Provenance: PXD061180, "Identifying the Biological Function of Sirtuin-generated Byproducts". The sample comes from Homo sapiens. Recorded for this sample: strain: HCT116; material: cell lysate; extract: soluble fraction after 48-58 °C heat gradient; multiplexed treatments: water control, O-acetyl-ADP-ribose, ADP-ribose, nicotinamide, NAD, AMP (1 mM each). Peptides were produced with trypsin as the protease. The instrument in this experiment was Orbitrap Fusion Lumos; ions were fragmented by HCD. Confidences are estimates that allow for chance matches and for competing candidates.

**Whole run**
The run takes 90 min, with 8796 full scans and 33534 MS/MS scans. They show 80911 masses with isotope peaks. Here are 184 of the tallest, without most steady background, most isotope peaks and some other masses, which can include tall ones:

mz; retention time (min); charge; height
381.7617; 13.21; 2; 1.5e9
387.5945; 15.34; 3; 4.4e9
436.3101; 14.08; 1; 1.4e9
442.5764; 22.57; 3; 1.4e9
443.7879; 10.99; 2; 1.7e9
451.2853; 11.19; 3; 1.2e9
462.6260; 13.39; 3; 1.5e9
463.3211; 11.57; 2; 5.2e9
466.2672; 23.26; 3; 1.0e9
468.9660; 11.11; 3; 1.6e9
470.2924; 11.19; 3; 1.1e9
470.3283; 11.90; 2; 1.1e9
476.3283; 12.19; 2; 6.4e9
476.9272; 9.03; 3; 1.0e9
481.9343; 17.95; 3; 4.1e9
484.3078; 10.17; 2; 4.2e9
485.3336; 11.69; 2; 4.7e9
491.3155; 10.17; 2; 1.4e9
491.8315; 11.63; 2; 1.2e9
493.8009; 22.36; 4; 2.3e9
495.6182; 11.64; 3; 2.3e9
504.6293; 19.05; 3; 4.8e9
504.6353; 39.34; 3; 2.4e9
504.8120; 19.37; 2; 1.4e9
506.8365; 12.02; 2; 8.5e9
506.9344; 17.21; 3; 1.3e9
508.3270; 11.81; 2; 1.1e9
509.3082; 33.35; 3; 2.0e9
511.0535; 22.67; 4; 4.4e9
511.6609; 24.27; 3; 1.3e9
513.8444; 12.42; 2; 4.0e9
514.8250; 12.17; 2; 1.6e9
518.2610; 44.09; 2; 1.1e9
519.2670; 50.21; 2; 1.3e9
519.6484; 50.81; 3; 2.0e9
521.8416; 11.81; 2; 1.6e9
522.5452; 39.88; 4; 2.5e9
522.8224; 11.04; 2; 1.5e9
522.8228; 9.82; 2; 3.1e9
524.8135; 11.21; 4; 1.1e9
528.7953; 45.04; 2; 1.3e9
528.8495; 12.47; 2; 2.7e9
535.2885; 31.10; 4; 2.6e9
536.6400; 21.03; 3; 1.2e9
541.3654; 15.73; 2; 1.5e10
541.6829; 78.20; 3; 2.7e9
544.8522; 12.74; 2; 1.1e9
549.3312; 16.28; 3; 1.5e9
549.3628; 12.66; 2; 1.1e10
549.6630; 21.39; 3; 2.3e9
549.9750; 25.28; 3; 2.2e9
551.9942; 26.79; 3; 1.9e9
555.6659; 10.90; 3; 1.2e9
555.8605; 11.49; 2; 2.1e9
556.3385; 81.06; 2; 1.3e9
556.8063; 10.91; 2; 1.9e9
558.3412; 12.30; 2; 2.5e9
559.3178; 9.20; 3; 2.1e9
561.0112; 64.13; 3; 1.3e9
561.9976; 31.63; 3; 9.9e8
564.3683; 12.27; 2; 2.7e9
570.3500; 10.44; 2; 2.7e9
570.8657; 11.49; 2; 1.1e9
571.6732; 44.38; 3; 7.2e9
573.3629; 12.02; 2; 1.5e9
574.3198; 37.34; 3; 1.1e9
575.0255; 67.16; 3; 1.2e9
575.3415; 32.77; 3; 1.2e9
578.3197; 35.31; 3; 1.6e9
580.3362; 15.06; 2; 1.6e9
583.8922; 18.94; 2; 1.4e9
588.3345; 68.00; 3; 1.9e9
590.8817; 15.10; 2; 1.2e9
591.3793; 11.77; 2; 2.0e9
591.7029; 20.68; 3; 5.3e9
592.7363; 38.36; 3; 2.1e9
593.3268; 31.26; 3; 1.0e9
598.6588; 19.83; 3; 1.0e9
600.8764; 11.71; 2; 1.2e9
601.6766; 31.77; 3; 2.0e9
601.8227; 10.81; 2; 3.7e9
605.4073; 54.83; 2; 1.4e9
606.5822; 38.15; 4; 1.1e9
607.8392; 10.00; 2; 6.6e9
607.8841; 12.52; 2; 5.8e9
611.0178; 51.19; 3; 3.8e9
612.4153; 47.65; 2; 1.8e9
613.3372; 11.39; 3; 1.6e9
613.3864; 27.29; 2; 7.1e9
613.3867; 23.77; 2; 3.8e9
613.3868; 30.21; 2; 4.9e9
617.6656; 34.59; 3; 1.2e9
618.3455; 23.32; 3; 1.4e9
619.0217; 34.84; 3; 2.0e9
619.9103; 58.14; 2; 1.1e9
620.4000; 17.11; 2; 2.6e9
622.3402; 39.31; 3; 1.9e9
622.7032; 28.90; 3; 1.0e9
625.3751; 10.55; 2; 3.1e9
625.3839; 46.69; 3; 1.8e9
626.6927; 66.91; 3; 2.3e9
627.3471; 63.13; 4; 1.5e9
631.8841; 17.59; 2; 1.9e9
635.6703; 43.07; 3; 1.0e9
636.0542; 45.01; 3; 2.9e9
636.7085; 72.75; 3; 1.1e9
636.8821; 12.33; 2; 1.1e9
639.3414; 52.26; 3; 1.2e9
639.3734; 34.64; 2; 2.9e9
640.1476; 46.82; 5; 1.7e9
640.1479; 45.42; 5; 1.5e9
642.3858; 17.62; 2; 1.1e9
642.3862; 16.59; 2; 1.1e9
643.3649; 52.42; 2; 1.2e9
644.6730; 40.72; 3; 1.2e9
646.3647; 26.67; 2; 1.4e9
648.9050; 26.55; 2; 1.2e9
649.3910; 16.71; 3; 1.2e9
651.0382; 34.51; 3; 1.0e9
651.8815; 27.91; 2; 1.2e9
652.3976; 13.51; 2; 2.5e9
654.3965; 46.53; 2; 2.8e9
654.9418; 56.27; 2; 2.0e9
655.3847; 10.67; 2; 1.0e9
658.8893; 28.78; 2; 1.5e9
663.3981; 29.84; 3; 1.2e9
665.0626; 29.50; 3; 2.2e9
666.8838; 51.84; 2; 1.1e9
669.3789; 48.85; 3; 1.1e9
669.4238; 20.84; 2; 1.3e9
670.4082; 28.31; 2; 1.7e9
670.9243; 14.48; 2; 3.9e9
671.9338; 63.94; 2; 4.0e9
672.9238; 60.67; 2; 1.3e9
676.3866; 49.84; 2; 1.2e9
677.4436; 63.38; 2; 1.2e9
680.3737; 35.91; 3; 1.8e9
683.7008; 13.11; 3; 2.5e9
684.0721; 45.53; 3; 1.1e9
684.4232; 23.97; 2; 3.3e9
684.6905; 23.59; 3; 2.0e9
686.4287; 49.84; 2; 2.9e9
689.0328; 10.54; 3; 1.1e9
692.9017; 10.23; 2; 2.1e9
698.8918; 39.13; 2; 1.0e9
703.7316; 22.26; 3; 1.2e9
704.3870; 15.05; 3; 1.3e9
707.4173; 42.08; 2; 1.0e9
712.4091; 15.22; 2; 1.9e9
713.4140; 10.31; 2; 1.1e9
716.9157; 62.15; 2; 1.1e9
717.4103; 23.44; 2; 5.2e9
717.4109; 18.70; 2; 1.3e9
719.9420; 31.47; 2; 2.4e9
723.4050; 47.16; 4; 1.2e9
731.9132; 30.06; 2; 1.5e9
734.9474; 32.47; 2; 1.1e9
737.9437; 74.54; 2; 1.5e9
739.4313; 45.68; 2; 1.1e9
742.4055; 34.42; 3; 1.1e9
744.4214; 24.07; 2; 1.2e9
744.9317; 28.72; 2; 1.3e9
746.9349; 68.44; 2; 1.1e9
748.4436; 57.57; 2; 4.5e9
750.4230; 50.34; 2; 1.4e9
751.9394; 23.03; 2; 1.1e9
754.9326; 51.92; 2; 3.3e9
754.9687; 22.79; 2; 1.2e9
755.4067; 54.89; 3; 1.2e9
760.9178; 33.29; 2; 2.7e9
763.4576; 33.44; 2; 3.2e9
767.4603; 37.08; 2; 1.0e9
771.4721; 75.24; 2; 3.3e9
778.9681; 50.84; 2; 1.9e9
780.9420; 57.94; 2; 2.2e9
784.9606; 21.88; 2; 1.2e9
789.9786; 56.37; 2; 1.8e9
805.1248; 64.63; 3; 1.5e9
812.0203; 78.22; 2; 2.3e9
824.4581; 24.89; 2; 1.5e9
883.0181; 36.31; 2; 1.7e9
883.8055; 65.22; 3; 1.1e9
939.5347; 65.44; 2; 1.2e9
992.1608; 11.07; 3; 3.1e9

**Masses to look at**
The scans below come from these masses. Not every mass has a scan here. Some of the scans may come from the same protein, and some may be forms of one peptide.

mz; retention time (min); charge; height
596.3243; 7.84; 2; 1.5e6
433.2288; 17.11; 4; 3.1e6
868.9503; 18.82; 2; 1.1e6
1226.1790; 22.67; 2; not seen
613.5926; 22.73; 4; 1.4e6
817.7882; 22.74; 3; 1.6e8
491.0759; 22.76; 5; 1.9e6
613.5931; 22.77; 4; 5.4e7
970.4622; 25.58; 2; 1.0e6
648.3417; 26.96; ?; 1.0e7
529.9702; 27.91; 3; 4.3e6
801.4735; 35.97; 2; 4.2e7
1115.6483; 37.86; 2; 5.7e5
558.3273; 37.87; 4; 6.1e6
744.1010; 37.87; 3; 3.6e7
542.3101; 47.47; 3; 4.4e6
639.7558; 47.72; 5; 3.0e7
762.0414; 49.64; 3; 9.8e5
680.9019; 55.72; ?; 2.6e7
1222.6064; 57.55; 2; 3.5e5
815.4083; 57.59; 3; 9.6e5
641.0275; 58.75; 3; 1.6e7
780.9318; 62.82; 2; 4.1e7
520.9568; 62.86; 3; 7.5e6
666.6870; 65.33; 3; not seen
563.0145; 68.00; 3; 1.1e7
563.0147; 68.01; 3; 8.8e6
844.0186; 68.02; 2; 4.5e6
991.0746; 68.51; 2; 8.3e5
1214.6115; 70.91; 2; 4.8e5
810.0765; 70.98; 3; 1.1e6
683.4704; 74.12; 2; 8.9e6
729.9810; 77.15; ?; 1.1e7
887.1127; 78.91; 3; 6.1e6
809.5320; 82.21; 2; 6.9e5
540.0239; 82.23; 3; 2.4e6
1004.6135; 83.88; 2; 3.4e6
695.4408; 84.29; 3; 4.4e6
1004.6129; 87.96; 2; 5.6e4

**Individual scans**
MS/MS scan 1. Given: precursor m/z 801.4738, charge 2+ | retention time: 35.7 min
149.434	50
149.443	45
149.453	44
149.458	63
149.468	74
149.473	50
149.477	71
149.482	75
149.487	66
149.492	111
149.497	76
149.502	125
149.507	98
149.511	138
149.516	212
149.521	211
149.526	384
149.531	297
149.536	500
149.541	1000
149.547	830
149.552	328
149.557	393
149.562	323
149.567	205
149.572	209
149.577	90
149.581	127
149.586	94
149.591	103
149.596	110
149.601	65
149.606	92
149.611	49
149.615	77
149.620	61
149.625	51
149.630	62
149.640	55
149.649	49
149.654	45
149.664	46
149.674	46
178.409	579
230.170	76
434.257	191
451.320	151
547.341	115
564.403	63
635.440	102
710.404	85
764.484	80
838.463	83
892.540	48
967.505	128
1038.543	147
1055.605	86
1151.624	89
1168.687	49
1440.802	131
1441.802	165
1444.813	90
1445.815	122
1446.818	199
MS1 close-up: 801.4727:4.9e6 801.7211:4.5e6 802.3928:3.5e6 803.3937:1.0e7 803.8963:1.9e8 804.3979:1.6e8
Ranked matches:
  (tmtpro)-EIYQEALK(tmtpro): 0.90
From: Tetratricopeptide repeat protein 19, mitochondrial (TTC19, Q6DKK2)
Marked peaks:
mz,ion
451.320,y(1)+ +K(tmtpro)
564.403,y(2)+ +L
635.440,y(3)+ +A
764.484,y(4)+ +E
892.540,y(5)+ +Q
1055.605,y(6)+ +Y
1168.687,y(7)+ +I
434.257,b(1)+ +(tmtpro)-E
547.341,b(2)+ +I
710.404,b(3)+ +Y
838.463,b(4)+ +Q
967.505,b(5)+ +E
1038.543,b(6)+ +A
1151.624,b(7)+ +L

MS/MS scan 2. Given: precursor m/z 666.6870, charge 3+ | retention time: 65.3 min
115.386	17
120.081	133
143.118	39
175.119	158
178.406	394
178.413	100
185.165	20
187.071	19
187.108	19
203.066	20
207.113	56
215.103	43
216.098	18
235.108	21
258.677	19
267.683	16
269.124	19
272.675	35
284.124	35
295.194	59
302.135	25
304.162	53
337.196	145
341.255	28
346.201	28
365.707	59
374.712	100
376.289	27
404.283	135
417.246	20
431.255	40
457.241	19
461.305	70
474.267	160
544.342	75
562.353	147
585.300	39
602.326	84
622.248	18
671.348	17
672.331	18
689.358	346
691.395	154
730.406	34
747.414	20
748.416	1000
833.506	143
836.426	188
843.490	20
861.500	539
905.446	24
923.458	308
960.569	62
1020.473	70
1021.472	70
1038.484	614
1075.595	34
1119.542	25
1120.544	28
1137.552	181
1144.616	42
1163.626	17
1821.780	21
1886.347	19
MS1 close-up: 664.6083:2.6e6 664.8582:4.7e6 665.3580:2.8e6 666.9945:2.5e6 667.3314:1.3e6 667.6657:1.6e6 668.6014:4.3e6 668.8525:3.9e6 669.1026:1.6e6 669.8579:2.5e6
Ranked matches:
  (tmtpro)-VGTEGLVDSFSQGLER: 0.99
From: Serine/threonine-protein phosphatase 6 regulatory subunit 2 (PPP6R2, O75170)
Marked peaks:
mz,ion
175.119,y(1)+ +R
304.162,y(2)+ +E
417.246,y(3)+ +L
474.267,y(4)+ +G
602.326,y(5)+ +Q
689.358,y(6)+ +S
836.426,y(7)+ +F
923.458,y(8)+ +S
1038.484,y(9)+ +D
1137.552,y(10)+ +V
404.283,b(1)+ +(tmtpro)-V
461.305,b(2)+ +G
562.353,b(3)+ +T
691.395,b(4)+ +E
748.416,b(5)+ +G
861.500,b(6)+ +L
960.569,b(7)+ +V
1075.595,b(8)+ +D
457.241,y(4)-NH3+
585.300,y(5)-NH3+
671.348,y(6)-H2O+
672.331,y(6)-NH3+
905.446,y(8)-H2O+
1020.473,y(9)-H2O+
1119.542,y(10)-H2O+
544.342,b(3)-H2O+
730.406,b(5)-H2O+
843.490,b(6)-H2O+
1144.616,b(9)-H2O+
376.289,a(1)+
833.506,a(6)+
187.071,int EG
187.108,int VD-CO
203.066,int DS
207.113,int SF-CO
215.103,int VD
216.098,int SQ
235.108,int SF
284.124,int VDS-H2O
302.135,int VDS
120.081,F immonium
1021.472,y(9)-H2O+ 13C
1120.544,y(10)-H2O+ 13C

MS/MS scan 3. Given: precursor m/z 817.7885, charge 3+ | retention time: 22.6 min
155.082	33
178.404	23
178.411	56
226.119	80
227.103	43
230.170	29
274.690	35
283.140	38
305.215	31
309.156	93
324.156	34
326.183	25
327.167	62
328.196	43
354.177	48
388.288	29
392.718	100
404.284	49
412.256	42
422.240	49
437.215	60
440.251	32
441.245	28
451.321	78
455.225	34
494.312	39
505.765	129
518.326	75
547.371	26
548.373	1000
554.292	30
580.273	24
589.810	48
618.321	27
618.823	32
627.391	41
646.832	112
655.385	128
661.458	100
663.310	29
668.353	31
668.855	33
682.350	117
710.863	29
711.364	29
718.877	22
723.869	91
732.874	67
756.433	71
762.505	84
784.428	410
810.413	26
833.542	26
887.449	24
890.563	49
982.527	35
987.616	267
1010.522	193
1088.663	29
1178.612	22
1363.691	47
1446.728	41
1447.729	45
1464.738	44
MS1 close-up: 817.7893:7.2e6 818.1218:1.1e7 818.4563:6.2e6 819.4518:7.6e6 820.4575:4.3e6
Ranked matches:
  (tmtpro)-VNHEPEPAGGATPGATLPK(tmtpro): 0.99
From: Myc box-dependent-interacting protein 1 (BIN1, O00499)
Marked peaks:
mz,ion
451.321,y(1)+ +K(tmtpro)
548.373,y(2)+ +P
274.690,y(2)++
661.458,y(3)+ +L
762.505,y(4)+ +T
833.542,y(5)+ +A
890.563,y(6)+ +G
987.616,y(7)+ +P
494.312,y(7)++
1088.663,y(8)+ +T
404.284,b(1)+ +(tmtpro)-V
518.326,b(2)+ +N
655.385,b(3)+ +H
328.196,b(3)++
784.428,b(4)+ +E
392.718,b(4)++
441.245,b(5)++ +P
1010.522,b(6)+ +E
505.765,b(6)++
554.292,b(7)++ +P
1178.612,b(8)+ +A
589.810,b(8)++
618.321,b(9)++ +G
646.832,b(10)++ +G
1363.691,b(11)+ +A
682.350,b(11)++
1464.738,b(12)+ +T
732.874,b(12)++
1446.728,b(12)-H2O+
723.869,b(12)-H2O++
627.391,a(3)+
756.433,a(4)+
982.527,a(6)+
155.082,int PG
226.119,int PAG
227.103,int EP
283.140,int PAGG
324.156,int PEP
327.167,int GATP
354.177,int PAGGA
440.251,int PGATL
455.225,int PAGGAT
305.215,whole tag
618.823,b(9)++ 13C
1447.729,b(12)-H2O+ 13C

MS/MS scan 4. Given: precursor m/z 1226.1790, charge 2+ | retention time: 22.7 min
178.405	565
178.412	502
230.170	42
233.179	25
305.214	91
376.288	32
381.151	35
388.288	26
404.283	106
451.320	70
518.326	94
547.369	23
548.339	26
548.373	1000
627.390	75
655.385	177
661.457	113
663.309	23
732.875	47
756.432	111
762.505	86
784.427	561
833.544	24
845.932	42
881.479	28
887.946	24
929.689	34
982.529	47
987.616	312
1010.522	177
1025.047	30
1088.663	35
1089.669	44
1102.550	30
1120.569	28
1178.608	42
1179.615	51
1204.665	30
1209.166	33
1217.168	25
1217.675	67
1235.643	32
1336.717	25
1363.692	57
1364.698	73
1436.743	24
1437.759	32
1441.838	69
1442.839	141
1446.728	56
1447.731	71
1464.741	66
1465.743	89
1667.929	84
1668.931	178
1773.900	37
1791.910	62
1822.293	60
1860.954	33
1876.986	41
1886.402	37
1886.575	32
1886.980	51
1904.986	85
Same neutral mass as scan 3, in a different charge state and at about the same time. The peaks in common include scan 3's b(12)++, y(1)+, y(2)+, y(3)+, y(4)+, y(5)+, y(7)+ and y(8)+.
Ranked matches:
  (tmtpro)-VNHEPEPAGGATPGATLPK(tmtpro): 0.99
From: Myc box-dependent-interacting protein 1 (BIN1, O00499)
Marked peaks:
mz,ion
451.320,y(1)+ +K(tmtpro)
548.373,y(2)+ +P
661.457,y(3)+ +L
762.505,y(4)+ +T
833.544,y(5)+ +A
987.616,y(7)+ +PG
1088.663,y(8)+ +T
1441.838,y(13)+
1667.929,y(15)+ +PE
404.283,b(1)+ +(tmtpro)-V
518.326,b(2)+ +N
655.385,b(3)+ +H
784.427,b(4)+ +E
881.479,b(5)+ +P
1010.522,b(6)+ +E
1178.608,b(8)+ +PA
1235.643,b(9)+ +G
1363.692,b(11)+ +GA
1464.741,b(12)+ +T
732.875,b(12)++
1446.728,b(12)-H2O+
376.288,a(1)+
627.390,a(3)+
756.432,a(4)+
982.529,a(6)+
1436.743,a(12)+
1217.168,precursor-H2O++
1217.675,precursor-NH3++
381.151,int NHE
305.214,whole tag
1089.669,y(8)+ 13C
1179.615,b(8)+ 13C
1364.698,b(11)+ 13C
1447.731,b(12)-H2O+ 13C
1465.743,b(12)+ 13C

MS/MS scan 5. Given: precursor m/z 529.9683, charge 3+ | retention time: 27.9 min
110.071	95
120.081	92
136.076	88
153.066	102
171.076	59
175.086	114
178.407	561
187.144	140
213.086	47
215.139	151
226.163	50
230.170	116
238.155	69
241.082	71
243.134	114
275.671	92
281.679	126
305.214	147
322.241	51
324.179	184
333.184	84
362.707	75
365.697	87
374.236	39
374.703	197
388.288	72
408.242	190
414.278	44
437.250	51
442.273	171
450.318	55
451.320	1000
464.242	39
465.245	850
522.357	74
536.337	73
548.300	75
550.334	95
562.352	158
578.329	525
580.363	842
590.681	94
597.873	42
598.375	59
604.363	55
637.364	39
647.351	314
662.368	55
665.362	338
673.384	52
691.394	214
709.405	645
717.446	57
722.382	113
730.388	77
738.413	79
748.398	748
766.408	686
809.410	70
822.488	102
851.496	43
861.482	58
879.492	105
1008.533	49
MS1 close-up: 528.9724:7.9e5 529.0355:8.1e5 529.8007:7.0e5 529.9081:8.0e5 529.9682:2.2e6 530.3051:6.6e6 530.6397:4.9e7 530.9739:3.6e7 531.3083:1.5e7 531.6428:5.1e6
Ranked matches:
  (tmtpro)-C(cam)ISTLEEK(tmtpro): 0.99
From: Tetratricopeptide repeat protein 19, mitochondrial (TTC19, Q6DKK2)
Marked peaks:
mz,ion
451.320,y(1)+ +K(tmtpro)
226.163,y(1)++
580.363,y(2)+ +E
709.405,y(3)+ +E
822.488,y(4)+ +L
465.245,b(1)+ +(tmtpro)-C(cam)
578.329,b(2)+ +I
665.362,b(3)+ +S
766.408,b(4)+ +T
879.492,b(5)+ +L
1008.533,b(6)+ +E
562.352,y(2)-H2O+
281.679,y(2)-H2O++
691.394,y(3)-H2O+
647.351,b(3)-H2O+
748.398,b(4)-H2O+
861.482,b(5)-H2O+
437.250,a(1)+
550.334,a(2)+
637.364,a(3)+
738.413,a(4)+
851.496,a(5)+
187.144,int TL-CO
215.139,int TL
243.134,int LE
305.214,whole tag

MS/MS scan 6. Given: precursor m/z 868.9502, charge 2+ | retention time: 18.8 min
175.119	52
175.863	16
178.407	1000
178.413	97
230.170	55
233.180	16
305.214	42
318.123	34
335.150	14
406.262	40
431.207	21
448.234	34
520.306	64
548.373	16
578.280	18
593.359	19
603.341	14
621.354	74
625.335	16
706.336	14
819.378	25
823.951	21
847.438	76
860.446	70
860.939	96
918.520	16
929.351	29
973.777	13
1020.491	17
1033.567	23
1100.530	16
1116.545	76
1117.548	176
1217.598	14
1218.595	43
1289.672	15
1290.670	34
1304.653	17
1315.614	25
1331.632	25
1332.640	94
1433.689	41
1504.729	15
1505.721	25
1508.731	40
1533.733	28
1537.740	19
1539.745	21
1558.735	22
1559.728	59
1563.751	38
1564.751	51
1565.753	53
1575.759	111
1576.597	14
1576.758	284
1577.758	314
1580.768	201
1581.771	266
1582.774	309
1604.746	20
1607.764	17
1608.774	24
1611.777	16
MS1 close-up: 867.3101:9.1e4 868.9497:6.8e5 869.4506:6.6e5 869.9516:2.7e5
Ranked matches:
  (tmtpro)-TNTPSINQELC(cam)R: 0.90
From: Serine/threonine-protein phosphatase 6 regulatory subunit 2 (PPP6R2, O75170)
Marked peaks:
mz,ion
175.119,y(1)+ +R
335.150,y(2)+ +C(cam)
448.234,y(3)+ +L
819.378,y(6)+ +NQE
1116.545,y(9)+ +PSI
1217.598,y(10)+ +T
1331.632,y(11)+ +N
406.262,b(1)+ +(tmtpro)-T
520.306,b(2)+ +N
621.354,b(3)+ +T
918.520,b(6)+ +PSI
1289.672,b(9)+ +NQE
318.123,y(2)-NH3+
431.207,y(3)-NH3+
603.341,b(3)-H2O+
593.359,a(3)+
860.446,precursor-NH3++
305.214,whole tag

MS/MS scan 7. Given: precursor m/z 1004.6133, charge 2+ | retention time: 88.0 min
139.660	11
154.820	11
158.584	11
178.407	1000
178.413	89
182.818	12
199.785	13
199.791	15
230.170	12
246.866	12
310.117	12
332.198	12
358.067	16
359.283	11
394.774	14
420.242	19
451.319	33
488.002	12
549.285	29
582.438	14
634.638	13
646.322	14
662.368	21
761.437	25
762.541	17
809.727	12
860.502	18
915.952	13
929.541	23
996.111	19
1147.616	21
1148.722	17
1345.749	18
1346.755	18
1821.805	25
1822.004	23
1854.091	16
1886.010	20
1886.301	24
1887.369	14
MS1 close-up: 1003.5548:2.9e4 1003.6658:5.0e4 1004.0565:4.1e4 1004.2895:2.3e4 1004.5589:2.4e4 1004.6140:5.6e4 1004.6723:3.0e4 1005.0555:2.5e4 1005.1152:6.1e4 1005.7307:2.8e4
Ranked matches:
  (tmtpro)-DEIVVAESVVVIK(tmtpro): 0.55
  (tmtpro)-DELVVAESVVVIK(tmtpro): 0.35
From: AP-3 complex subunit beta-1 (AP3B1, O00203) (or a close relative)
Marked peaks, assuming the first:
mz,ion
451.319,y(1)+ +K(tmtpro)
762.541,y(4)+ +VVI
1148.722,y(8)+
420.242,b(1)+ +(tmtpro)-D
549.285,b(2)+ +E
662.368,b(3)+ +I
761.437,b(4)+ +V
860.502,b(5)+ +V
1147.616,b(8)+ +AES
1345.749,b(10)+ +VV
1346.755,b(10)+ 13C

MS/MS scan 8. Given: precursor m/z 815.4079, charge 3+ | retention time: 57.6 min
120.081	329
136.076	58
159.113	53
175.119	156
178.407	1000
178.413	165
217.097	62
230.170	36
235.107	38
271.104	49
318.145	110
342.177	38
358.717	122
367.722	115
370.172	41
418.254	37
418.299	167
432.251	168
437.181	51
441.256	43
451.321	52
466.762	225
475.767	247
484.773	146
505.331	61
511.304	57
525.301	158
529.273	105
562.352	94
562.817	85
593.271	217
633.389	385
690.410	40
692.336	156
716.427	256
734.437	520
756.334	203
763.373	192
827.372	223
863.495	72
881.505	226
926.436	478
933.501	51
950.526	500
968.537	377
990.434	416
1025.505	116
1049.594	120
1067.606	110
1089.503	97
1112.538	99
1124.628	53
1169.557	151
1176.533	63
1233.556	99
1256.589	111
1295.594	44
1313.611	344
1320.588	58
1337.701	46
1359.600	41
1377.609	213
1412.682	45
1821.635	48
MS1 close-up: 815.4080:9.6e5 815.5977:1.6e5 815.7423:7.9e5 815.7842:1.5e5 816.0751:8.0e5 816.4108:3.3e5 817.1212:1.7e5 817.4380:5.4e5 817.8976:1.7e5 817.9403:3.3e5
Ranked matches:
  (tmtpro)-ISGATFSVGSGSVYAYGVM(ox)DR: 0.99
From: Proteasome subunit beta type-5 (PSMB5, P28074)
Marked peaks:
mz,ion
175.119,y(1)+ +R
437.181,y(3)+ +M(ox)D
593.271,y(5)+ +GV
756.334,y(6)+ +Y
827.372,y(7)+ +A
990.434,y(8)+ +Y
1089.503,y(9)+ +V
1176.533,y(10)+ +S
1233.556,y(11)+ +G
1320.588,y(12)+ +S
1377.609,y(13)+ +G
418.299,b(1)+ +(tmtpro)-I
505.331,b(2)+ +S
562.352,b(3)+ +G
633.389,b(4)+ +A
734.437,b(5)+ +T
881.505,b(6)+ +F
968.537,b(7)+ +S
1067.606,b(8)+ +V
1124.628,b(9)+ +G
529.273,y(5)-CH4SO+
692.336,y(6)-CH4SO+
763.373,y(7)-CH4SO+
926.436,y(8)-CH4SO+
1025.505,y(9)-CH4SO+
1112.538,y(10)-CH4SO+
1169.557,y(11)-CH4SO+
1256.589,y(12)-CH4SO+
1313.611,y(13)-CH4SO+
1359.600,y(13)-H2O+
1412.682,y(14)-CH4SO+
716.427,b(5)-H2O+
863.495,b(6)-H2O+
950.526,b(7)-H2O+
1049.594,b(8)-H2O+
1337.701,b(12)-H2O+
217.097,int FS-H2O
235.107,int FS
120.081,F immonium
136.076,Y immonium

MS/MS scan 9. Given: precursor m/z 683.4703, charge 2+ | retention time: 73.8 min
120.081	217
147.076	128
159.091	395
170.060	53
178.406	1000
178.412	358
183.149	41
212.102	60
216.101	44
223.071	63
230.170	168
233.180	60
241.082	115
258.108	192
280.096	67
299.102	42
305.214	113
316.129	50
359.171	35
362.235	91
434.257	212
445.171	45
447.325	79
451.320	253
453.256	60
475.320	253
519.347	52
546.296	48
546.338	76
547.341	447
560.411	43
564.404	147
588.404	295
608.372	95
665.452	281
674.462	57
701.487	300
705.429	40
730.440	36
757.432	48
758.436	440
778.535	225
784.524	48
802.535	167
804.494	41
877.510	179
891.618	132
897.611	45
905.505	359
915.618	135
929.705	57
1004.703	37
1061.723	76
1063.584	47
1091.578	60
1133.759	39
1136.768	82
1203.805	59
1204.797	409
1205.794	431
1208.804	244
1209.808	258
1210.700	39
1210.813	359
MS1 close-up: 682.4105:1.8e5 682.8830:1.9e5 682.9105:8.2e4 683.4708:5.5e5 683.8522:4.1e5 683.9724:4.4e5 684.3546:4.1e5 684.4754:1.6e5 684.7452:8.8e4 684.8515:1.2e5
Ranked matches:
  (tmtpro)-GLILTLK(tmtpro): 0.99
From: Phenazine biosynthesis-like domain-containing protein (PBLD, P30039)
Marked peaks:
mz,ion
451.320,y(1)+ +K(tmtpro)
564.404,y(2)+ +L
665.452,y(3)+ +T
778.535,y(4)+ +L
891.618,y(5)+ +I
1004.703,y(6)+ +L
362.235,b(1)+ +(tmtpro)-G
475.320,b(2)+ +L
588.404,b(3)+ +I
701.487,b(4)+ +L
802.535,b(5)+ +T
915.618,b(6)+ +L
784.524,b(5)-H2O+
897.611,b(6)-H2O+
447.325,a(2)+
560.411,a(3)+
674.462,precursor-H2O++
305.214,whole tag

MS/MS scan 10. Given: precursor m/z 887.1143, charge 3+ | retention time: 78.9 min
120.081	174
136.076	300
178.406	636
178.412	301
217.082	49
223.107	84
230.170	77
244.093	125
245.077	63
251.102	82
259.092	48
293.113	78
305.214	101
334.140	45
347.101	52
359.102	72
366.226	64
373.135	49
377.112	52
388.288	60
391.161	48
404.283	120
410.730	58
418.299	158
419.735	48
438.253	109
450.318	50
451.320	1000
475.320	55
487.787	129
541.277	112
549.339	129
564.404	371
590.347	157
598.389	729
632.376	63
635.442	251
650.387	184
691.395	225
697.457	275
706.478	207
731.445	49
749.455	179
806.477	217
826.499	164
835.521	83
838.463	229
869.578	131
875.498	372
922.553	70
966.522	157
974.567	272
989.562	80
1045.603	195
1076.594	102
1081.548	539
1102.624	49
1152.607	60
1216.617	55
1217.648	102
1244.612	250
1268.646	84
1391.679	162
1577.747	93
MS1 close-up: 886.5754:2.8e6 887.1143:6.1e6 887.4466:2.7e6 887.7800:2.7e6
Ranked matches:
  (tmtpro)-VADTFQDYFGEC(cam)SEAAIK(tmtpro): 0.99
From: AP-3 complex subunit mu-1 (AP3M1, Q9Y2T2)
Marked peaks:
mz,ion
451.320,y(1)+ +K(tmtpro)
564.404,y(2)+ +I
635.442,y(3)+ +A
706.478,y(4)+ +A
835.521,y(5)+ +E
922.553,y(6)+ +S
1268.646,y(9)+ +GEC(cam)
404.283,b(1)+ +(tmtpro)-V
475.320,b(2)+ +A
590.347,b(3)+ +D
691.395,b(4)+ +T
838.463,b(5)+ +F
966.522,b(6)+ +Q
1081.548,b(7)+ +D
1244.612,b(8)+ +Y
1391.679,b(9)+ +F
1577.747,b(11)+ +GE
1216.617,a(8)+
217.082,int DT
244.093,int QD
334.140,int FGE
347.101,int GEC(cam)
359.102,int EC(cam)S-H2O
377.112,int EC(cam)S
391.161,int FQD
120.081,F immonium
136.076,Y immonium
305.214,whole tag

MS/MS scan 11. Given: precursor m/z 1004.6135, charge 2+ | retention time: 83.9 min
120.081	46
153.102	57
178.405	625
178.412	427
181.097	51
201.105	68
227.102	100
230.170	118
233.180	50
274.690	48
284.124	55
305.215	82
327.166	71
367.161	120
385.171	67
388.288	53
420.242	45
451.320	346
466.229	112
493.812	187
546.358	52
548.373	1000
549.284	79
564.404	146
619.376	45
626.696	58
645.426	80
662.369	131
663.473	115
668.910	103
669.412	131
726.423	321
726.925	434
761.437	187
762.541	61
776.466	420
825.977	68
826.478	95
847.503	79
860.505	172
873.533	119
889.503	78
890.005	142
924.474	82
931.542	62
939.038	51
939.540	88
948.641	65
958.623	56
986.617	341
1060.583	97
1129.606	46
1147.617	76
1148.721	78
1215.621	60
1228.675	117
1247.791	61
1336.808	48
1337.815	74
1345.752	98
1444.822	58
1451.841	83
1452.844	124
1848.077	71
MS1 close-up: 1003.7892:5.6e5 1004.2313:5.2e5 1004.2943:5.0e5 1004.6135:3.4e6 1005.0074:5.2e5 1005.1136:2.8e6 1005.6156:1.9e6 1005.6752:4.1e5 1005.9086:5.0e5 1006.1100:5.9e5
Ranked matches:
  (tmtpro)-DEIVVAESVVVIK(tmtpro): 0.60
  (tmtpro)-DELVVAESVVVIK(tmtpro): 0.40
From: AP-3 complex subunit beta-1 (AP3B1, O00203) (or a close relative)
Marked peaks, assuming the first:
mz,ion
451.320,y(1)+ +K(tmtpro)
564.404,y(2)+ +I
663.473,y(3)+ +V
762.541,y(4)+ +V
948.641,y(6)+ +SV
1148.721,y(8)+ +AE
1247.791,y(9)+ +V
420.242,b(1)+ +(tmtpro)-D
549.284,b(2)+ +E
662.369,b(3)+ +I
761.437,b(4)+ +V
860.505,b(5)+ +V
931.542,b(6)+ +A
1060.583,b(7)+ +E
1147.617,b(8)+ +S
1345.752,b(10)+ +VV
1444.822,b(11)+ +V
1129.606,b(8)-H2O+
1228.675,b(9)-H2O+
305.215,whole tag

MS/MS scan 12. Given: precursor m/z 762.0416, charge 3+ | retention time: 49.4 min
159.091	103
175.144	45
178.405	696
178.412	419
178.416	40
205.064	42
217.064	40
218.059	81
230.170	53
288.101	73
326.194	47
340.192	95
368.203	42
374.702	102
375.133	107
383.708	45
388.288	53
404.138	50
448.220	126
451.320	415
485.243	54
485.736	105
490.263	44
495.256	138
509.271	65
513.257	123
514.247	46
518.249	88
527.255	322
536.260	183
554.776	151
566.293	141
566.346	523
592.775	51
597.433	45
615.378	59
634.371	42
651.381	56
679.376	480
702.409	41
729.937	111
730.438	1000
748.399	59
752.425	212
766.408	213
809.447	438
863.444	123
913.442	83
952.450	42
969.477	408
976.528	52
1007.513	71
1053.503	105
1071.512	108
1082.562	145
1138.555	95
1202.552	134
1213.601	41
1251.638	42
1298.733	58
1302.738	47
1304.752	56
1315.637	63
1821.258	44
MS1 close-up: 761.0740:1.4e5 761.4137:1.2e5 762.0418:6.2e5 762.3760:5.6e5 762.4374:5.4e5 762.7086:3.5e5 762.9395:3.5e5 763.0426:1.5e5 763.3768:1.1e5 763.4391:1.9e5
Ranked matches:
  (tmtpro)-GM(ox)GLSM(ox)GTMIC(cam)GWDK(tmtpro): 0.99
From: Proteasome subunit beta type-5 (PSMB5, P28074)
Marked peaks:
mz,ion
451.320,y(1)+ +K(tmtpro)
566.346,y(2)+ +D
752.425,y(3)+ +W
809.447,y(4)+ +G
969.477,y(5)+ +C(cam)
485.243,y(5)++
1082.562,y(6)+ +I
1213.601,y(7)+ +M
509.271,b(2)+ +(tmtpro)-GM(ox)
566.293,b(3)+ +G
679.376,b(4)+ +L
766.408,b(5)+ +S
913.442,b(6)+ +M(ox)
1071.512,b(8)+ +GT
1202.552,b(9)+ +M
1315.637,b(10)+ +I
368.203,y(3)-NH3++
615.378,b(4)-CH4SO+
702.409,b(5)-CH4SO+
748.399,b(5)-H2O+
952.450,b(7)-H2O+
1007.513,b(8)-CH4SO+
1053.503,b(8)-H2O+
1138.555,b(9)-CH4SO+
1251.638,b(10)-CH4SO+
651.381,a(4)+
205.064,int M(ox)G
218.059,int C(cam)G
404.138,int C(cam)GW
159.091,W immonium

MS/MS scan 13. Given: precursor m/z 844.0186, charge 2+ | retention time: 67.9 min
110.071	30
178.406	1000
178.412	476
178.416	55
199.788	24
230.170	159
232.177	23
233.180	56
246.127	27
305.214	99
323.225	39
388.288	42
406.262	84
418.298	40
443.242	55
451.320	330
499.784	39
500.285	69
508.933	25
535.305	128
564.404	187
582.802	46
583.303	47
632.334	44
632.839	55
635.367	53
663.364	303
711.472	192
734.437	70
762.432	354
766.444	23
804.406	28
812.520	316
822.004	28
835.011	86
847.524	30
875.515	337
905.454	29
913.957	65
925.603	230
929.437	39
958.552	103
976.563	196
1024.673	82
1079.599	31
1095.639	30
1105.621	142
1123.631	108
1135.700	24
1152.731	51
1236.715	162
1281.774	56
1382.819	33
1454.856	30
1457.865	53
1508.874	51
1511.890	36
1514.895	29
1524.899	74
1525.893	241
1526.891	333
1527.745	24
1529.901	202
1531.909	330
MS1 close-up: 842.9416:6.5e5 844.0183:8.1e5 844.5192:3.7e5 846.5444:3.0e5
Ranked matches:
  (tmtpro)-TEQVITFLK(tmtpro): 0.99
From: Serine/threonine-protein phosphatase 6 regulatory subunit 2 (PPP6R2, O75170)
Marked peaks:
mz,ion
451.320,y(1)+ +K(tmtpro)
564.404,y(2)+ +L
711.472,y(3)+ +F
812.520,y(4)+ +T
925.603,y(5)+ +I
1024.673,y(6)+ +V
1152.731,y(7)+ +Q
1281.774,y(8)+ +E
406.262,b(1)+ +(tmtpro)-T
535.305,b(2)+ +E
663.364,b(3)+ +Q
762.432,b(4)+ +V
875.515,b(5)+ +I
976.563,b(6)+ +T
1123.631,b(7)+ +F
1236.715,b(8)+ +L
1135.700,y(7)-NH3+
958.552,b(6)-H2O+
1105.621,b(7)-H2O+
635.367,a(3)+
734.437,a(4)+
847.524,a(5)+
1095.639,a(7)+
835.011,precursor-H2O++
305.214,whole tag

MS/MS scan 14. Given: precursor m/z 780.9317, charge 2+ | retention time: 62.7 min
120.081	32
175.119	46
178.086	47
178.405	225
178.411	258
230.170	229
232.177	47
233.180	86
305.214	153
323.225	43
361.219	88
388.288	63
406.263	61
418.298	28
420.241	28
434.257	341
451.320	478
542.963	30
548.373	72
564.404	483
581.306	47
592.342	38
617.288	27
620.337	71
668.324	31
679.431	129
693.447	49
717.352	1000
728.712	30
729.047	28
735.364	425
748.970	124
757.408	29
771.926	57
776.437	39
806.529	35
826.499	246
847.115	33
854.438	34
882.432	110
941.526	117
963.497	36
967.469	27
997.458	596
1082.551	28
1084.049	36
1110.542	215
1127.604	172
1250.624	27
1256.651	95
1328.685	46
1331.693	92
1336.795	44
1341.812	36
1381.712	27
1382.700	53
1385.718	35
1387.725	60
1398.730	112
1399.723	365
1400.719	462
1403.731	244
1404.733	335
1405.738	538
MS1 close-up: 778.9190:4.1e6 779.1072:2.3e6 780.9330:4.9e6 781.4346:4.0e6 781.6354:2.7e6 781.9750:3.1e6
Ranked matches:
  (tmtpro)-EWDFDLK(tmtpro): 0.99
From: Translation machinery-associated protein 16 (TMA16, Q96EY4)
Marked peaks:
mz,ion
451.320,y(1)+ +K(tmtpro)
564.404,y(2)+ +L
679.431,y(3)+ +D
826.499,y(4)+ +F
941.526,y(5)+ +D
1127.604,y(6)+ +W
434.257,b(1)+ +(tmtpro)-E
620.337,b(2)+ +W
735.364,b(3)+ +D
882.432,b(4)+ +F
997.458,b(5)+ +D
1110.542,b(6)+ +L
717.352,b(3)-H2O+
406.263,a(1)+
592.342,a(2)+
854.438,a(4)+
1082.551,a(6)+
771.926,precursor-H2O++
120.081,F immonium
305.214,whole tag

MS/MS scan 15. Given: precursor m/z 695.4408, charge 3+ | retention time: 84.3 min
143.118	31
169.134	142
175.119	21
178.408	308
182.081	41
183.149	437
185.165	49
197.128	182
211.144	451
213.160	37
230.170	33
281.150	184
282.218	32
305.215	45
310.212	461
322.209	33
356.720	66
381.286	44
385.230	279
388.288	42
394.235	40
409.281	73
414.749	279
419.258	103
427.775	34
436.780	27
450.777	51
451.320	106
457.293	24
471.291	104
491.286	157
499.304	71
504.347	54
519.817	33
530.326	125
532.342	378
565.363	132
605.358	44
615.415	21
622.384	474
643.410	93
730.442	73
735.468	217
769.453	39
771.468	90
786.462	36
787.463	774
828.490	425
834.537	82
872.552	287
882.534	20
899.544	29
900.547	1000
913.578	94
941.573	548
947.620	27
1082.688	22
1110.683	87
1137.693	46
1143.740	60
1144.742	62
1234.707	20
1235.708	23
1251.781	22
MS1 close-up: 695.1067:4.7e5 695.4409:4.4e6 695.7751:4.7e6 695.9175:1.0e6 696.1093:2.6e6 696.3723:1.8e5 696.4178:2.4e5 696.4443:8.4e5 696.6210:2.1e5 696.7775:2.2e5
Ranked matches:
  (tmtpro)-PQLQGIPVLVLGNK(tmtpro): 0.99
From: ADP-ribosylation factor-like protein 8B (ARL8B, Q9NVJ2) (or a close relative)
Marked peaks:
mz,ion
451.320,y(1)+ +K(tmtpro)
565.363,y(2)+ +N
622.384,y(3)+ +G
735.468,y(4)+ +L
834.537,y(5)+ +V
947.620,y(6)+ +L
1143.740,y(8)+ +PV
530.326,b(2)+ +(tmtpro)-PQ
643.410,b(3)+ +L
771.468,b(4)+ +Q
828.490,b(5)+ +G
941.573,b(6)+ +I
1137.693,b(8)+ +PV
605.358,y(3)-NH3+
615.415,a(3)+
913.578,a(6)+
310.212,int IPV
409.281,int PVLV
305.215,whole tag
1144.742,y(8)+ 13C

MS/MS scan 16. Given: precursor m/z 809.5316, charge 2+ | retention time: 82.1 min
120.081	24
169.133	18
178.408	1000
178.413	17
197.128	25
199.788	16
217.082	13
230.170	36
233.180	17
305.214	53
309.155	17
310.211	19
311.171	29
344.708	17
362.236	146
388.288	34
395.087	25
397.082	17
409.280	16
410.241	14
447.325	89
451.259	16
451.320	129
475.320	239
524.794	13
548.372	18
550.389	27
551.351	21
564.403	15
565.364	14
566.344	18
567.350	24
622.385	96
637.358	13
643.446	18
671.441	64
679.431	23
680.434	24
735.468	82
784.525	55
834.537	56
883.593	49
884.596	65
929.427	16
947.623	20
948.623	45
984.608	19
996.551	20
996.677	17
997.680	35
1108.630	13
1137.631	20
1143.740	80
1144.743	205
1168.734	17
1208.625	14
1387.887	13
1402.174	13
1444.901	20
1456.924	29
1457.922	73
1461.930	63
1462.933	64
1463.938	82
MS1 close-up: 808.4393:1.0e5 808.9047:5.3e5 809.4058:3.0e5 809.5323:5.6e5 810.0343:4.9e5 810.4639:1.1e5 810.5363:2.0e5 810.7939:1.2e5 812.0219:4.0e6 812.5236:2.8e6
Against scan 15, the neutral mass is about 466.25 Da lighter. The peaks in common include that scan's y(1)+, y(2)+, y(3)+, y(4)+, y(5)+, y(6)+ and y(8)+. Moved by the same mass: scan 15's b(5)+ to 362.236 (b(1)+ here), b(6)+ to 475.320 (b(2)+ here), b(8)+ to 671.441 (b(4)+ here).
Ranked matches:
  (tmtpro)-GIPVLVLGNK(tmtpro): 0.99
From: ADP-ribosylation factor-like protein 8B (ARL8B, Q9NVJ2) (or a close relative)
Marked peaks:
mz,ion
451.320,y(1)+ +K(tmtpro)
565.364,y(2)+ +N
622.385,y(3)+ +G
735.468,y(4)+ +L
834.537,y(5)+ +V
947.623,y(6)+ +L
1143.740,y(8)+ +PV
362.236,b(1)+ +(tmtpro)-G
475.320,b(2)+ +I
671.441,b(4)+ +PV
784.525,b(5)+ +L
883.593,b(6)+ +V
996.677,b(7)+ +L
447.325,a(2)+
643.446,a(4)+
310.211,int IPV
409.280,int PVLV
305.214,whole tag

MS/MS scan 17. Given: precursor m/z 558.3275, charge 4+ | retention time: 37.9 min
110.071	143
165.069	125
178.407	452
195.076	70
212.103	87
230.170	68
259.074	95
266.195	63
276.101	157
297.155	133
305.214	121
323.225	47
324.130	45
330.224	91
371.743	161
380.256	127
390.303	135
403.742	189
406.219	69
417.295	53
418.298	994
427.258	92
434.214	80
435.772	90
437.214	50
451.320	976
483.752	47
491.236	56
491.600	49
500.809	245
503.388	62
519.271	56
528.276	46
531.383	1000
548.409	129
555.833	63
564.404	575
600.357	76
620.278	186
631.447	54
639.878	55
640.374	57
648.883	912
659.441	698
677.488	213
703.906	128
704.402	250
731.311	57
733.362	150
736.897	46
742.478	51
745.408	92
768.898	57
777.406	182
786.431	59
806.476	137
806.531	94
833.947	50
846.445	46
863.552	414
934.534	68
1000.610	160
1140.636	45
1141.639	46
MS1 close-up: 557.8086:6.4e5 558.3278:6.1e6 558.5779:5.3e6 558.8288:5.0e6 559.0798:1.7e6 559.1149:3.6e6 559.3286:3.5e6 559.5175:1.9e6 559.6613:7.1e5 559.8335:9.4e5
Ranked matches:
  (tmtpro)-LLQM(ox)QPAQHGEIIK(tmtpro): 0.99
From: AP-3 complex subunit beta-1 (AP3B1, O00203) (or a close relative)
Marked peaks:
mz,ion
451.320,y(1)+ +K(tmtpro)
564.404,y(2)+ +I
677.488,y(3)+ +I
806.531,y(4)+ +E
863.552,y(5)+ +G
1000.610,y(6)+ +H
500.809,y(6)++
600.357,y(8)++ +AQ
648.883,y(9)++ +P
786.431,y(11)++ +M(ox)Q
418.298,b(1)+ +(tmtpro)-L
531.383,b(2)+ +L
659.441,b(3)+ +Q
806.476,b(4)+ +M(ox)
934.534,b(5)+ +Q
777.406,b(11)++
833.947,b(12)++ +I
555.833,y(7)-H2O++
639.878,y(9)-H2O++
640.374,y(9)-NH3++
703.906,y(10)-H2O++
704.402,y(10)-NH3++
742.478,b(4)-CH4SO+
768.898,b(11)-NH3++
390.303,a(1)+
503.388,a(2)+
631.447,a(3)+
276.101,int QM(ox)
297.155,int QPA
324.130,int HGE
434.214,int PAQH
437.214,int HGEI
491.236,int PAQHG
620.278,int PAQHGE
110.071,H immonium
305.214,whole tag

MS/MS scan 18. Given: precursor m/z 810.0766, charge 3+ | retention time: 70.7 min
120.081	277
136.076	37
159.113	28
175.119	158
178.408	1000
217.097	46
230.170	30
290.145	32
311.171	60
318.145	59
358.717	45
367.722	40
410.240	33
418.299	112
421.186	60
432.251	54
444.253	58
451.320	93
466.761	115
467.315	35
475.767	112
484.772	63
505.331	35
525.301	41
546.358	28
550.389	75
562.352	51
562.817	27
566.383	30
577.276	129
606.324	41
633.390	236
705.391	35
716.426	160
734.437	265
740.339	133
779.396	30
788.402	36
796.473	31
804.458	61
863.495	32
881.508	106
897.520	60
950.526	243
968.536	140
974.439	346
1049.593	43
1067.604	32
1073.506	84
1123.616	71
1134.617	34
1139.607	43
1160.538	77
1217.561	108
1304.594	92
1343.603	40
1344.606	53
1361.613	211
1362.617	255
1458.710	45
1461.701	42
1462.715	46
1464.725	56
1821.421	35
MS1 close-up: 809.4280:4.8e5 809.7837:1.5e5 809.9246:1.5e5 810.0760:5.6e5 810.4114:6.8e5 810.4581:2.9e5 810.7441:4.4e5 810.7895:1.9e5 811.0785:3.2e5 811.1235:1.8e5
Relative to scan 8, this peptide measures about 15.99 Da lighter. Shared peaks include that scan's b(2)+, b(3)+, b(4)+, b(5)+, b(6)+, b(7)+, b(8)+ and y(1)+. Shifted by that mass: scan 8's y(3)+ to 421.186, y(5)+ to 577.276, y(6)+ to 740.339, y(8)+ to 974.439, y(9)+ to 1073.506.
Ranked matches:
  (tmtpro)-ISGATFSVGSGSVYAYGVMDR: 0.99
From: Proteasome subunit beta type-5 (PSMB5, P28074)
Marked peaks:
mz,ion
175.119,y(1)+ +R
290.145,y(2)+ +D
421.186,y(3)+ +M
577.276,y(5)+ +GV
740.339,y(6)+ +Y
974.439,y(8)+ +YA
1073.506,y(9)+ +V
1160.538,y(10)+ +S
1217.561,y(11)+ +G
1304.594,y(12)+ +S
1361.613,y(13)+ +G
418.299,b(1)+ +(tmtpro)-I
505.331,b(2)+ +S
562.352,b(3)+ +G
633.390,b(4)+ +A
734.437,b(5)+ +T
881.508,b(6)+ +F
968.536,b(7)+ +S
1067.604,b(8)+ +V
1343.603,y(13)-H2O+
716.426,b(5)-H2O+
863.495,b(6)-H2O+
950.526,b(7)-H2O+
1049.593,b(8)-H2O+
120.081,F immonium
136.076,Y immonium
1344.606,y(13)-H2O+ 13C
1362.617,y(13)+ 13C

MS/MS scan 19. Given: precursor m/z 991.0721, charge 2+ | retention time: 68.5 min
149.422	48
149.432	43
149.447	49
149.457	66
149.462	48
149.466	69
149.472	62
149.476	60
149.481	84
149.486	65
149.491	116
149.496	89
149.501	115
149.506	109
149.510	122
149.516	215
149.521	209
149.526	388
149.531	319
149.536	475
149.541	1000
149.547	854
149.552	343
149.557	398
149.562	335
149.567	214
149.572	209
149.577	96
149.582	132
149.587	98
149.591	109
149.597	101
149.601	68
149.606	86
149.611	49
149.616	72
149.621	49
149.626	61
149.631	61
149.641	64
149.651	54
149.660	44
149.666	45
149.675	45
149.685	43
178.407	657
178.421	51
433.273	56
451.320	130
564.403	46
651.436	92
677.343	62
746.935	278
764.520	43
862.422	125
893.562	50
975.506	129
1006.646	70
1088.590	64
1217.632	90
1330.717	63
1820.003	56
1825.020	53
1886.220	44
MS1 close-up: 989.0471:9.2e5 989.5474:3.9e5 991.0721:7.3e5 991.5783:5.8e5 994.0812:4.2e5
Ranked matches:
  (tmtpro)-QEDNAIIEISLK(tmtpro): 0.90
From: Tetratricopeptide repeat protein 19, mitochondrial (TTC19, Q6DKK2)
Marked peaks:
mz,ion
451.320,y(1)+ +K(tmtpro)
564.403,y(2)+ +L
651.436,y(3)+ +S
764.520,y(4)+ +I
893.562,y(5)+ +E
1006.646,y(6)+ +I
433.273,b(1)+ +(tmtpro)-Q
677.343,b(3)+ +ED
862.422,b(5)+ +NA
975.506,b(6)+ +I
1088.590,b(7)+ +I
1217.632,b(8)+ +E
1330.717,b(9)+ +I

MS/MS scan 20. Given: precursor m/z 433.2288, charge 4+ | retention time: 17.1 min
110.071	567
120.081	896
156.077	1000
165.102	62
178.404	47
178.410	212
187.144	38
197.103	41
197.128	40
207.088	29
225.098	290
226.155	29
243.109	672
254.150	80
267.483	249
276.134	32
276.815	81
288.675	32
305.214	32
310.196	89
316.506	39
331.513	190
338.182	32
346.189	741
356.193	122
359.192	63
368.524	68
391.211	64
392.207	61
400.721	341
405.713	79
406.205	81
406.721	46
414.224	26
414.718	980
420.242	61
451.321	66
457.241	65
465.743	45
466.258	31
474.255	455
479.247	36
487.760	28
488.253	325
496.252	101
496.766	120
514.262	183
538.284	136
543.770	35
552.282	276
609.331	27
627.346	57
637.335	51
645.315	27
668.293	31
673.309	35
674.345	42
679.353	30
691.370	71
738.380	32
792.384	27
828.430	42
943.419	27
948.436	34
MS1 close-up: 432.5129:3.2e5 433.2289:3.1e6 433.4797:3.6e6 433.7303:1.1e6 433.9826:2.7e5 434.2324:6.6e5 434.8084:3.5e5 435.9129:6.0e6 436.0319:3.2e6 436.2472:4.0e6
Ranked matches:
  (tmtpro)-DRDHFQLGTLSH: 0.99
From: AP-3 complex subunit beta-1 (AP3B1, O00203)
Marked peaks:
mz,ion
156.077,y(1)+ +H
243.109,y(2)+ +S
356.193,y(3)+ +L
457.241,y(4)+ +T
514.262,y(5)+ +G
627.346,y(6)+ +L
420.242,b(1)+ +(tmtpro)-D
288.675,b(2)++ +R
691.370,b(3)+ +D
346.189,b(3)++
828.430,b(4)+ +H
414.718,b(4)++
276.815,b(4)+++
488.253,b(5)++ +F
552.282,b(6)++ +Q
368.524,b(6)+++
637.335,b(8)++ +LG
225.098,y(2)-H2O+
338.182,y(3)-H2O+
496.252,y(5)-H2O+
609.331,y(6)-H2O+
738.380,y(7)-NH3+
674.345,b(3)-NH3+
405.713,b(4)-H2O++
406.205,b(4)-NH3++
479.247,b(5)-H2O++
543.770,b(6)-NH3++
276.134,int FQ
359.192,int GTLS
110.071,H immonium
120.081,F immonium
305.214,whole tag

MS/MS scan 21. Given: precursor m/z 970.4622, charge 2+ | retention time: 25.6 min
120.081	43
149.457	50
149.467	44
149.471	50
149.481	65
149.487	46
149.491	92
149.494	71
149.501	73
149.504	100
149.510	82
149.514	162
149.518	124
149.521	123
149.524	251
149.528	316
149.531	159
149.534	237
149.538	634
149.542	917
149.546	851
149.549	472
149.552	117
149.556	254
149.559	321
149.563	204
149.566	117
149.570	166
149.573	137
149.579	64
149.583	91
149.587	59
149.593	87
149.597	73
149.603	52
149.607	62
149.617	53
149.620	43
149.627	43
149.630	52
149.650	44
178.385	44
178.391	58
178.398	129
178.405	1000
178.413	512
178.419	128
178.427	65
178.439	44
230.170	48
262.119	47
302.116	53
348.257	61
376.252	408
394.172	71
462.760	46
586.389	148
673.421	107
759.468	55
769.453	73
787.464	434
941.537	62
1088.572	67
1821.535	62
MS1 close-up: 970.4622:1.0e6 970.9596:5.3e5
Ranked matches:
  (tmtpro)-APISNPGM(ox)SEAGNFGGN: 0.80
  another sequence or form: 0.20
From: Replication protein A 32 kDa subunit (RPA2, P15927), if the peptide is right
Marked peaks:
mz,ion
394.172,y(4)+
376.252,b(1)+ +(tmtpro)-A
586.389,b(3)+ +PI
673.421,b(4)+ +S
787.464,b(5)+ +N
941.537,b(7)+ +PG
1088.572,b(8)+ +M(ox)
769.453,b(5)-H2O+
348.257,a(1)+
759.468,a(5)+
120.081,F immonium

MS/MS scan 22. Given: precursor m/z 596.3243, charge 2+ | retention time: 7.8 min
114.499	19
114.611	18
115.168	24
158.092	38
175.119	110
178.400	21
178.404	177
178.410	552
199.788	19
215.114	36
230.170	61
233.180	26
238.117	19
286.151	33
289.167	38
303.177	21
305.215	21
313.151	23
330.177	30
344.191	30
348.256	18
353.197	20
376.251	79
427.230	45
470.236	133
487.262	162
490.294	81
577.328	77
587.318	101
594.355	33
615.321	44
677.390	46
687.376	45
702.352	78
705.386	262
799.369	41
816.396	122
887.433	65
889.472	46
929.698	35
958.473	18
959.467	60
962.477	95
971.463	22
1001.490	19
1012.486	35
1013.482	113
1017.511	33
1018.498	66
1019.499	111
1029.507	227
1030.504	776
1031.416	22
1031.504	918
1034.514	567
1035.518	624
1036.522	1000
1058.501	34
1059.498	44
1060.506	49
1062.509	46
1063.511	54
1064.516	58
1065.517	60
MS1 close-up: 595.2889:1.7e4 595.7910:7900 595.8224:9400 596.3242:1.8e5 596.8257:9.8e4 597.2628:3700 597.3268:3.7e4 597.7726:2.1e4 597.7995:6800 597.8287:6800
Ranked matches:
  (tmtpro)-ANSQPSAGR: 0.99
From: Replication protein A 32 kDa subunit (RPA2, P15927)
Marked peaks:
mz,ion
175.119,y(1)+ +R
303.177,y(3)+ +AG
487.262,y(5)+ +PS
615.321,y(6)+ +Q
702.352,y(7)+ +S
816.396,y(8)+ +N
376.251,b(1)+ +(tmtpro)-A
490.294,b(2)+ +N
577.328,b(3)+ +S
705.386,b(4)+ +Q
889.472,b(6)+ +PS
158.092,y(1)-NH3+
215.114,y(2)-NH3+
286.151,y(3)-NH3+
470.236,y(5)-NH3+
799.369,y(8)-NH3+
687.376,b(4)-H2O+
348.256,a(1)+
677.390,a(4)+
587.318,precursor-H2O++
305.215,whole tag

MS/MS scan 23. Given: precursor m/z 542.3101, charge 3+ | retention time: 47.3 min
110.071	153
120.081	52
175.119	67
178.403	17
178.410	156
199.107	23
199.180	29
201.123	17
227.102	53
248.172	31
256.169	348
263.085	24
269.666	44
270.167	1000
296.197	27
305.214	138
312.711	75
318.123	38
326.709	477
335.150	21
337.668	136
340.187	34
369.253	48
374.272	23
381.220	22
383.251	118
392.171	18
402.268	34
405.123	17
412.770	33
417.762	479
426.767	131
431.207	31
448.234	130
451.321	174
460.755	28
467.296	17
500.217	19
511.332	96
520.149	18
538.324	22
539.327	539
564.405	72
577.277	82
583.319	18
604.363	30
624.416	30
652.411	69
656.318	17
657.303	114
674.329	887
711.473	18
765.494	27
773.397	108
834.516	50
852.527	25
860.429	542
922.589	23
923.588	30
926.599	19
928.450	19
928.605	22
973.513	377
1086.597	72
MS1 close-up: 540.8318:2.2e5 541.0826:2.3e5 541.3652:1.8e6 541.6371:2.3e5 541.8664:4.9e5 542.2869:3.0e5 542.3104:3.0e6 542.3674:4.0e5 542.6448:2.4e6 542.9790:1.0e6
Ranked matches:
  (tmtpro)-PHLLSVPELC(cam)R: 0.99
From: Reticulophagy regulator 2 (RETREG2, Q8NC44)
Marked peaks:
mz,ion
175.119,y(1)+ +R
335.150,y(2)+ +C(cam)
448.234,y(3)+ +L
577.277,y(4)+ +E
674.329,y(5)+ +P
337.668,y(5)++
773.397,y(6)+ +V
860.429,y(7)+ +S
973.513,y(8)+ +L
1086.597,y(9)+ +L
402.268,b(1)+ +(tmtpro)-P
539.327,b(2)+ +H
270.167,b(2)++
652.411,b(3)+ +L
326.709,b(3)++
765.494,b(4)+ +L
383.251,b(4)++
852.527,b(5)+ +S
426.767,b(5)++
318.123,y(2)-NH3+
431.207,y(3)-NH3+
656.318,y(5)-H2O+
657.303,y(5)-NH3+
834.516,b(5)-H2O+
417.762,b(5)-H2O++
467.296,b(6)-H2O++
374.272,a(1)+
511.332,a(2)+
624.416,a(3)+
199.107,int PE-CO
201.123,int LS
227.102,int PE
340.187,int PEL
500.217,int PELC(cam)
110.071,H immonium
305.214,whole tag

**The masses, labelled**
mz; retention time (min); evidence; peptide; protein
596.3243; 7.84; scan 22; (tmtpro)-ANSQPSAGR; RPA2
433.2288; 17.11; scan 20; (tmtpro)-DRDHFQLGTLSH; AP3B1
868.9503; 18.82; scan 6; (tmtpro)-TNTPSINQELC(cam)R; PPP6R2
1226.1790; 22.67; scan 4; (tmtpro)-VNHEPEPAGGATPGATLPK(tmtpro); BIN1
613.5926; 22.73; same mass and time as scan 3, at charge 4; (tmtpro)-VNHEPEPAGGATPGATLPK(tmtpro); BIN1
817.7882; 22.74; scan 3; (tmtpro)-VNHEPEPAGGATPGATLPK(tmtpro); BIN1
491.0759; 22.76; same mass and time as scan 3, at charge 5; (tmtpro)-VNHEPEPAGGATPGATLPK(tmtpro); BIN1
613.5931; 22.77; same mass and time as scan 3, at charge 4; (tmtpro)-VNHEPEPAGGATPGATLPK(tmtpro); BIN1
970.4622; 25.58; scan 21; (tmtpro)-APISNPGM(ox)SEAGNFGGN (uncertain); RPA2, if the peptide is right
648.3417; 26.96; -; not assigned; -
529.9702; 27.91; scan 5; (tmtpro)-C(cam)ISTLEEK(tmtpro); TTC19
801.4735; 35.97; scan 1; (tmtpro)-EIYQEALK(tmtpro); TTC19
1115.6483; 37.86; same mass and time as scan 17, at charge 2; (tmtpro)-LLQM(ox)QPAQHGEIIK(tmtpro); AP3B1 (or a close relative)
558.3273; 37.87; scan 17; (tmtpro)-LLQM(ox)QPAQHGEIIK(tmtpro); AP3B1 (or a close relative)
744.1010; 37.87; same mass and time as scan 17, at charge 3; (tmtpro)-LLQM(ox)QPAQHGEIIK(tmtpro); AP3B1 (or a close relative)
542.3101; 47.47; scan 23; (tmtpro)-PHLLSVPELC(cam)R; RETREG2
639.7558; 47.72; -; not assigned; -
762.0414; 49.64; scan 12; (tmtpro)-GM(ox)GLSM(ox)GTMIC(cam)GWDK(tmtpro); PSMB5
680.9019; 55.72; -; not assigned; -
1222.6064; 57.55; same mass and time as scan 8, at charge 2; (tmtpro)-ISGATFSVGSGSVYAYGVM(ox)DR; PSMB5
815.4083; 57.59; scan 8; (tmtpro)-ISGATFSVGSGSVYAYGVM(ox)DR; PSMB5
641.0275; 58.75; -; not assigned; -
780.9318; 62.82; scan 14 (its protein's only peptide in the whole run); (tmtpro)-EWDFDLK(tmtpro); TMA16 (rests on one peptide)
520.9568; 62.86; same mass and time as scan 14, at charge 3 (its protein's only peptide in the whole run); (tmtpro)-EWDFDLK(tmtpro); TMA16 (rests on one peptide)
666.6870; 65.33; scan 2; (tmtpro)-VGTEGLVDSFSQGLER; PPP6R2
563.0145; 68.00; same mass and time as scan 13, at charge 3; (tmtpro)-TEQVITFLK(tmtpro); PPP6R2
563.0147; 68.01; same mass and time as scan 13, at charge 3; (tmtpro)-TEQVITFLK(tmtpro); PPP6R2
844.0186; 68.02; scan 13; (tmtpro)-TEQVITFLK(tmtpro); PPP6R2
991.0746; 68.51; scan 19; (tmtpro)-QEDNAIIEISLK(tmtpro); TTC19
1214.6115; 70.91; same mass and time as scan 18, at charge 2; (tmtpro)-ISGATFSVGSGSVYAYGVMDR; PSMB5
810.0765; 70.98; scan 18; (tmtpro)-ISGATFSVGSGSVYAYGVMDR; PSMB5
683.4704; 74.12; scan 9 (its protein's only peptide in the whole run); (tmtpro)-GLILTLK(tmtpro); PBLD (rests on one peptide)
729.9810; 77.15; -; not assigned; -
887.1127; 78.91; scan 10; (tmtpro)-VADTFQDYFGEC(cam)SEAAIK(tmtpro); AP3M1
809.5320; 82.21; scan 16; (tmtpro)-GIPVLVLGNK(tmtpro); ARL8B (or a close relative)
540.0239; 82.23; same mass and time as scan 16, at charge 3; (tmtpro)-GIPVLVLGNK(tmtpro); ARL8B (or a close relative)
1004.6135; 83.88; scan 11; (tmtpro)-DEIVVAESVVVIK(tmtpro) (I or L uncertain); AP3B1 (or a close relative)
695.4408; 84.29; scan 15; (tmtpro)-PQLQGIPVLVLGNK(tmtpro); ARL8B (or a close relative)
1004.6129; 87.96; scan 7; (tmtpro)-DEIVVAESVVVIK(tmtpro) (I or L uncertain); AP3B1 (or a close relative)

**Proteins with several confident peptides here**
- Scans 1, 5 and 19: 3 peptides of Tetratricopeptide repeat protein 19, mitochondrial (TTC19, Q6DKK2). These scans cover residues 173-184, 205-212 and 339-346 of its 380 residues.
- Scans 2, 6 and 13: 3 peptides of Serine/threonine-protein phosphatase 6 regulatory subunit 2 (PPP6R2, O75170). These scans cover residues 136-144, 281-296 and 356-367 of its 966 residues.
- Scans 7, 11, 17 and 20: 3 peptides of AP-3 complex subunit beta-1 (AP3B1, O00203). These scans cover residues 454-466, 468-481 and 613-624 of its 1094 residues. 2 of the peptides could also come from a close relative.
- Scans 8, 12 and 18: 2 peptides of Proteasome subunit beta type-5 (PSMB5, P28074). These scans cover residues 151-165 and 180-200 of its 263 residues.
- Scans 15 and 16: 2 peptides of ADP-ribosylation factor-like protein 8B (ARL8B, Q9NVJ2). These scans cover residues 118-131 of its 186 residues. Each could also come from a close relative.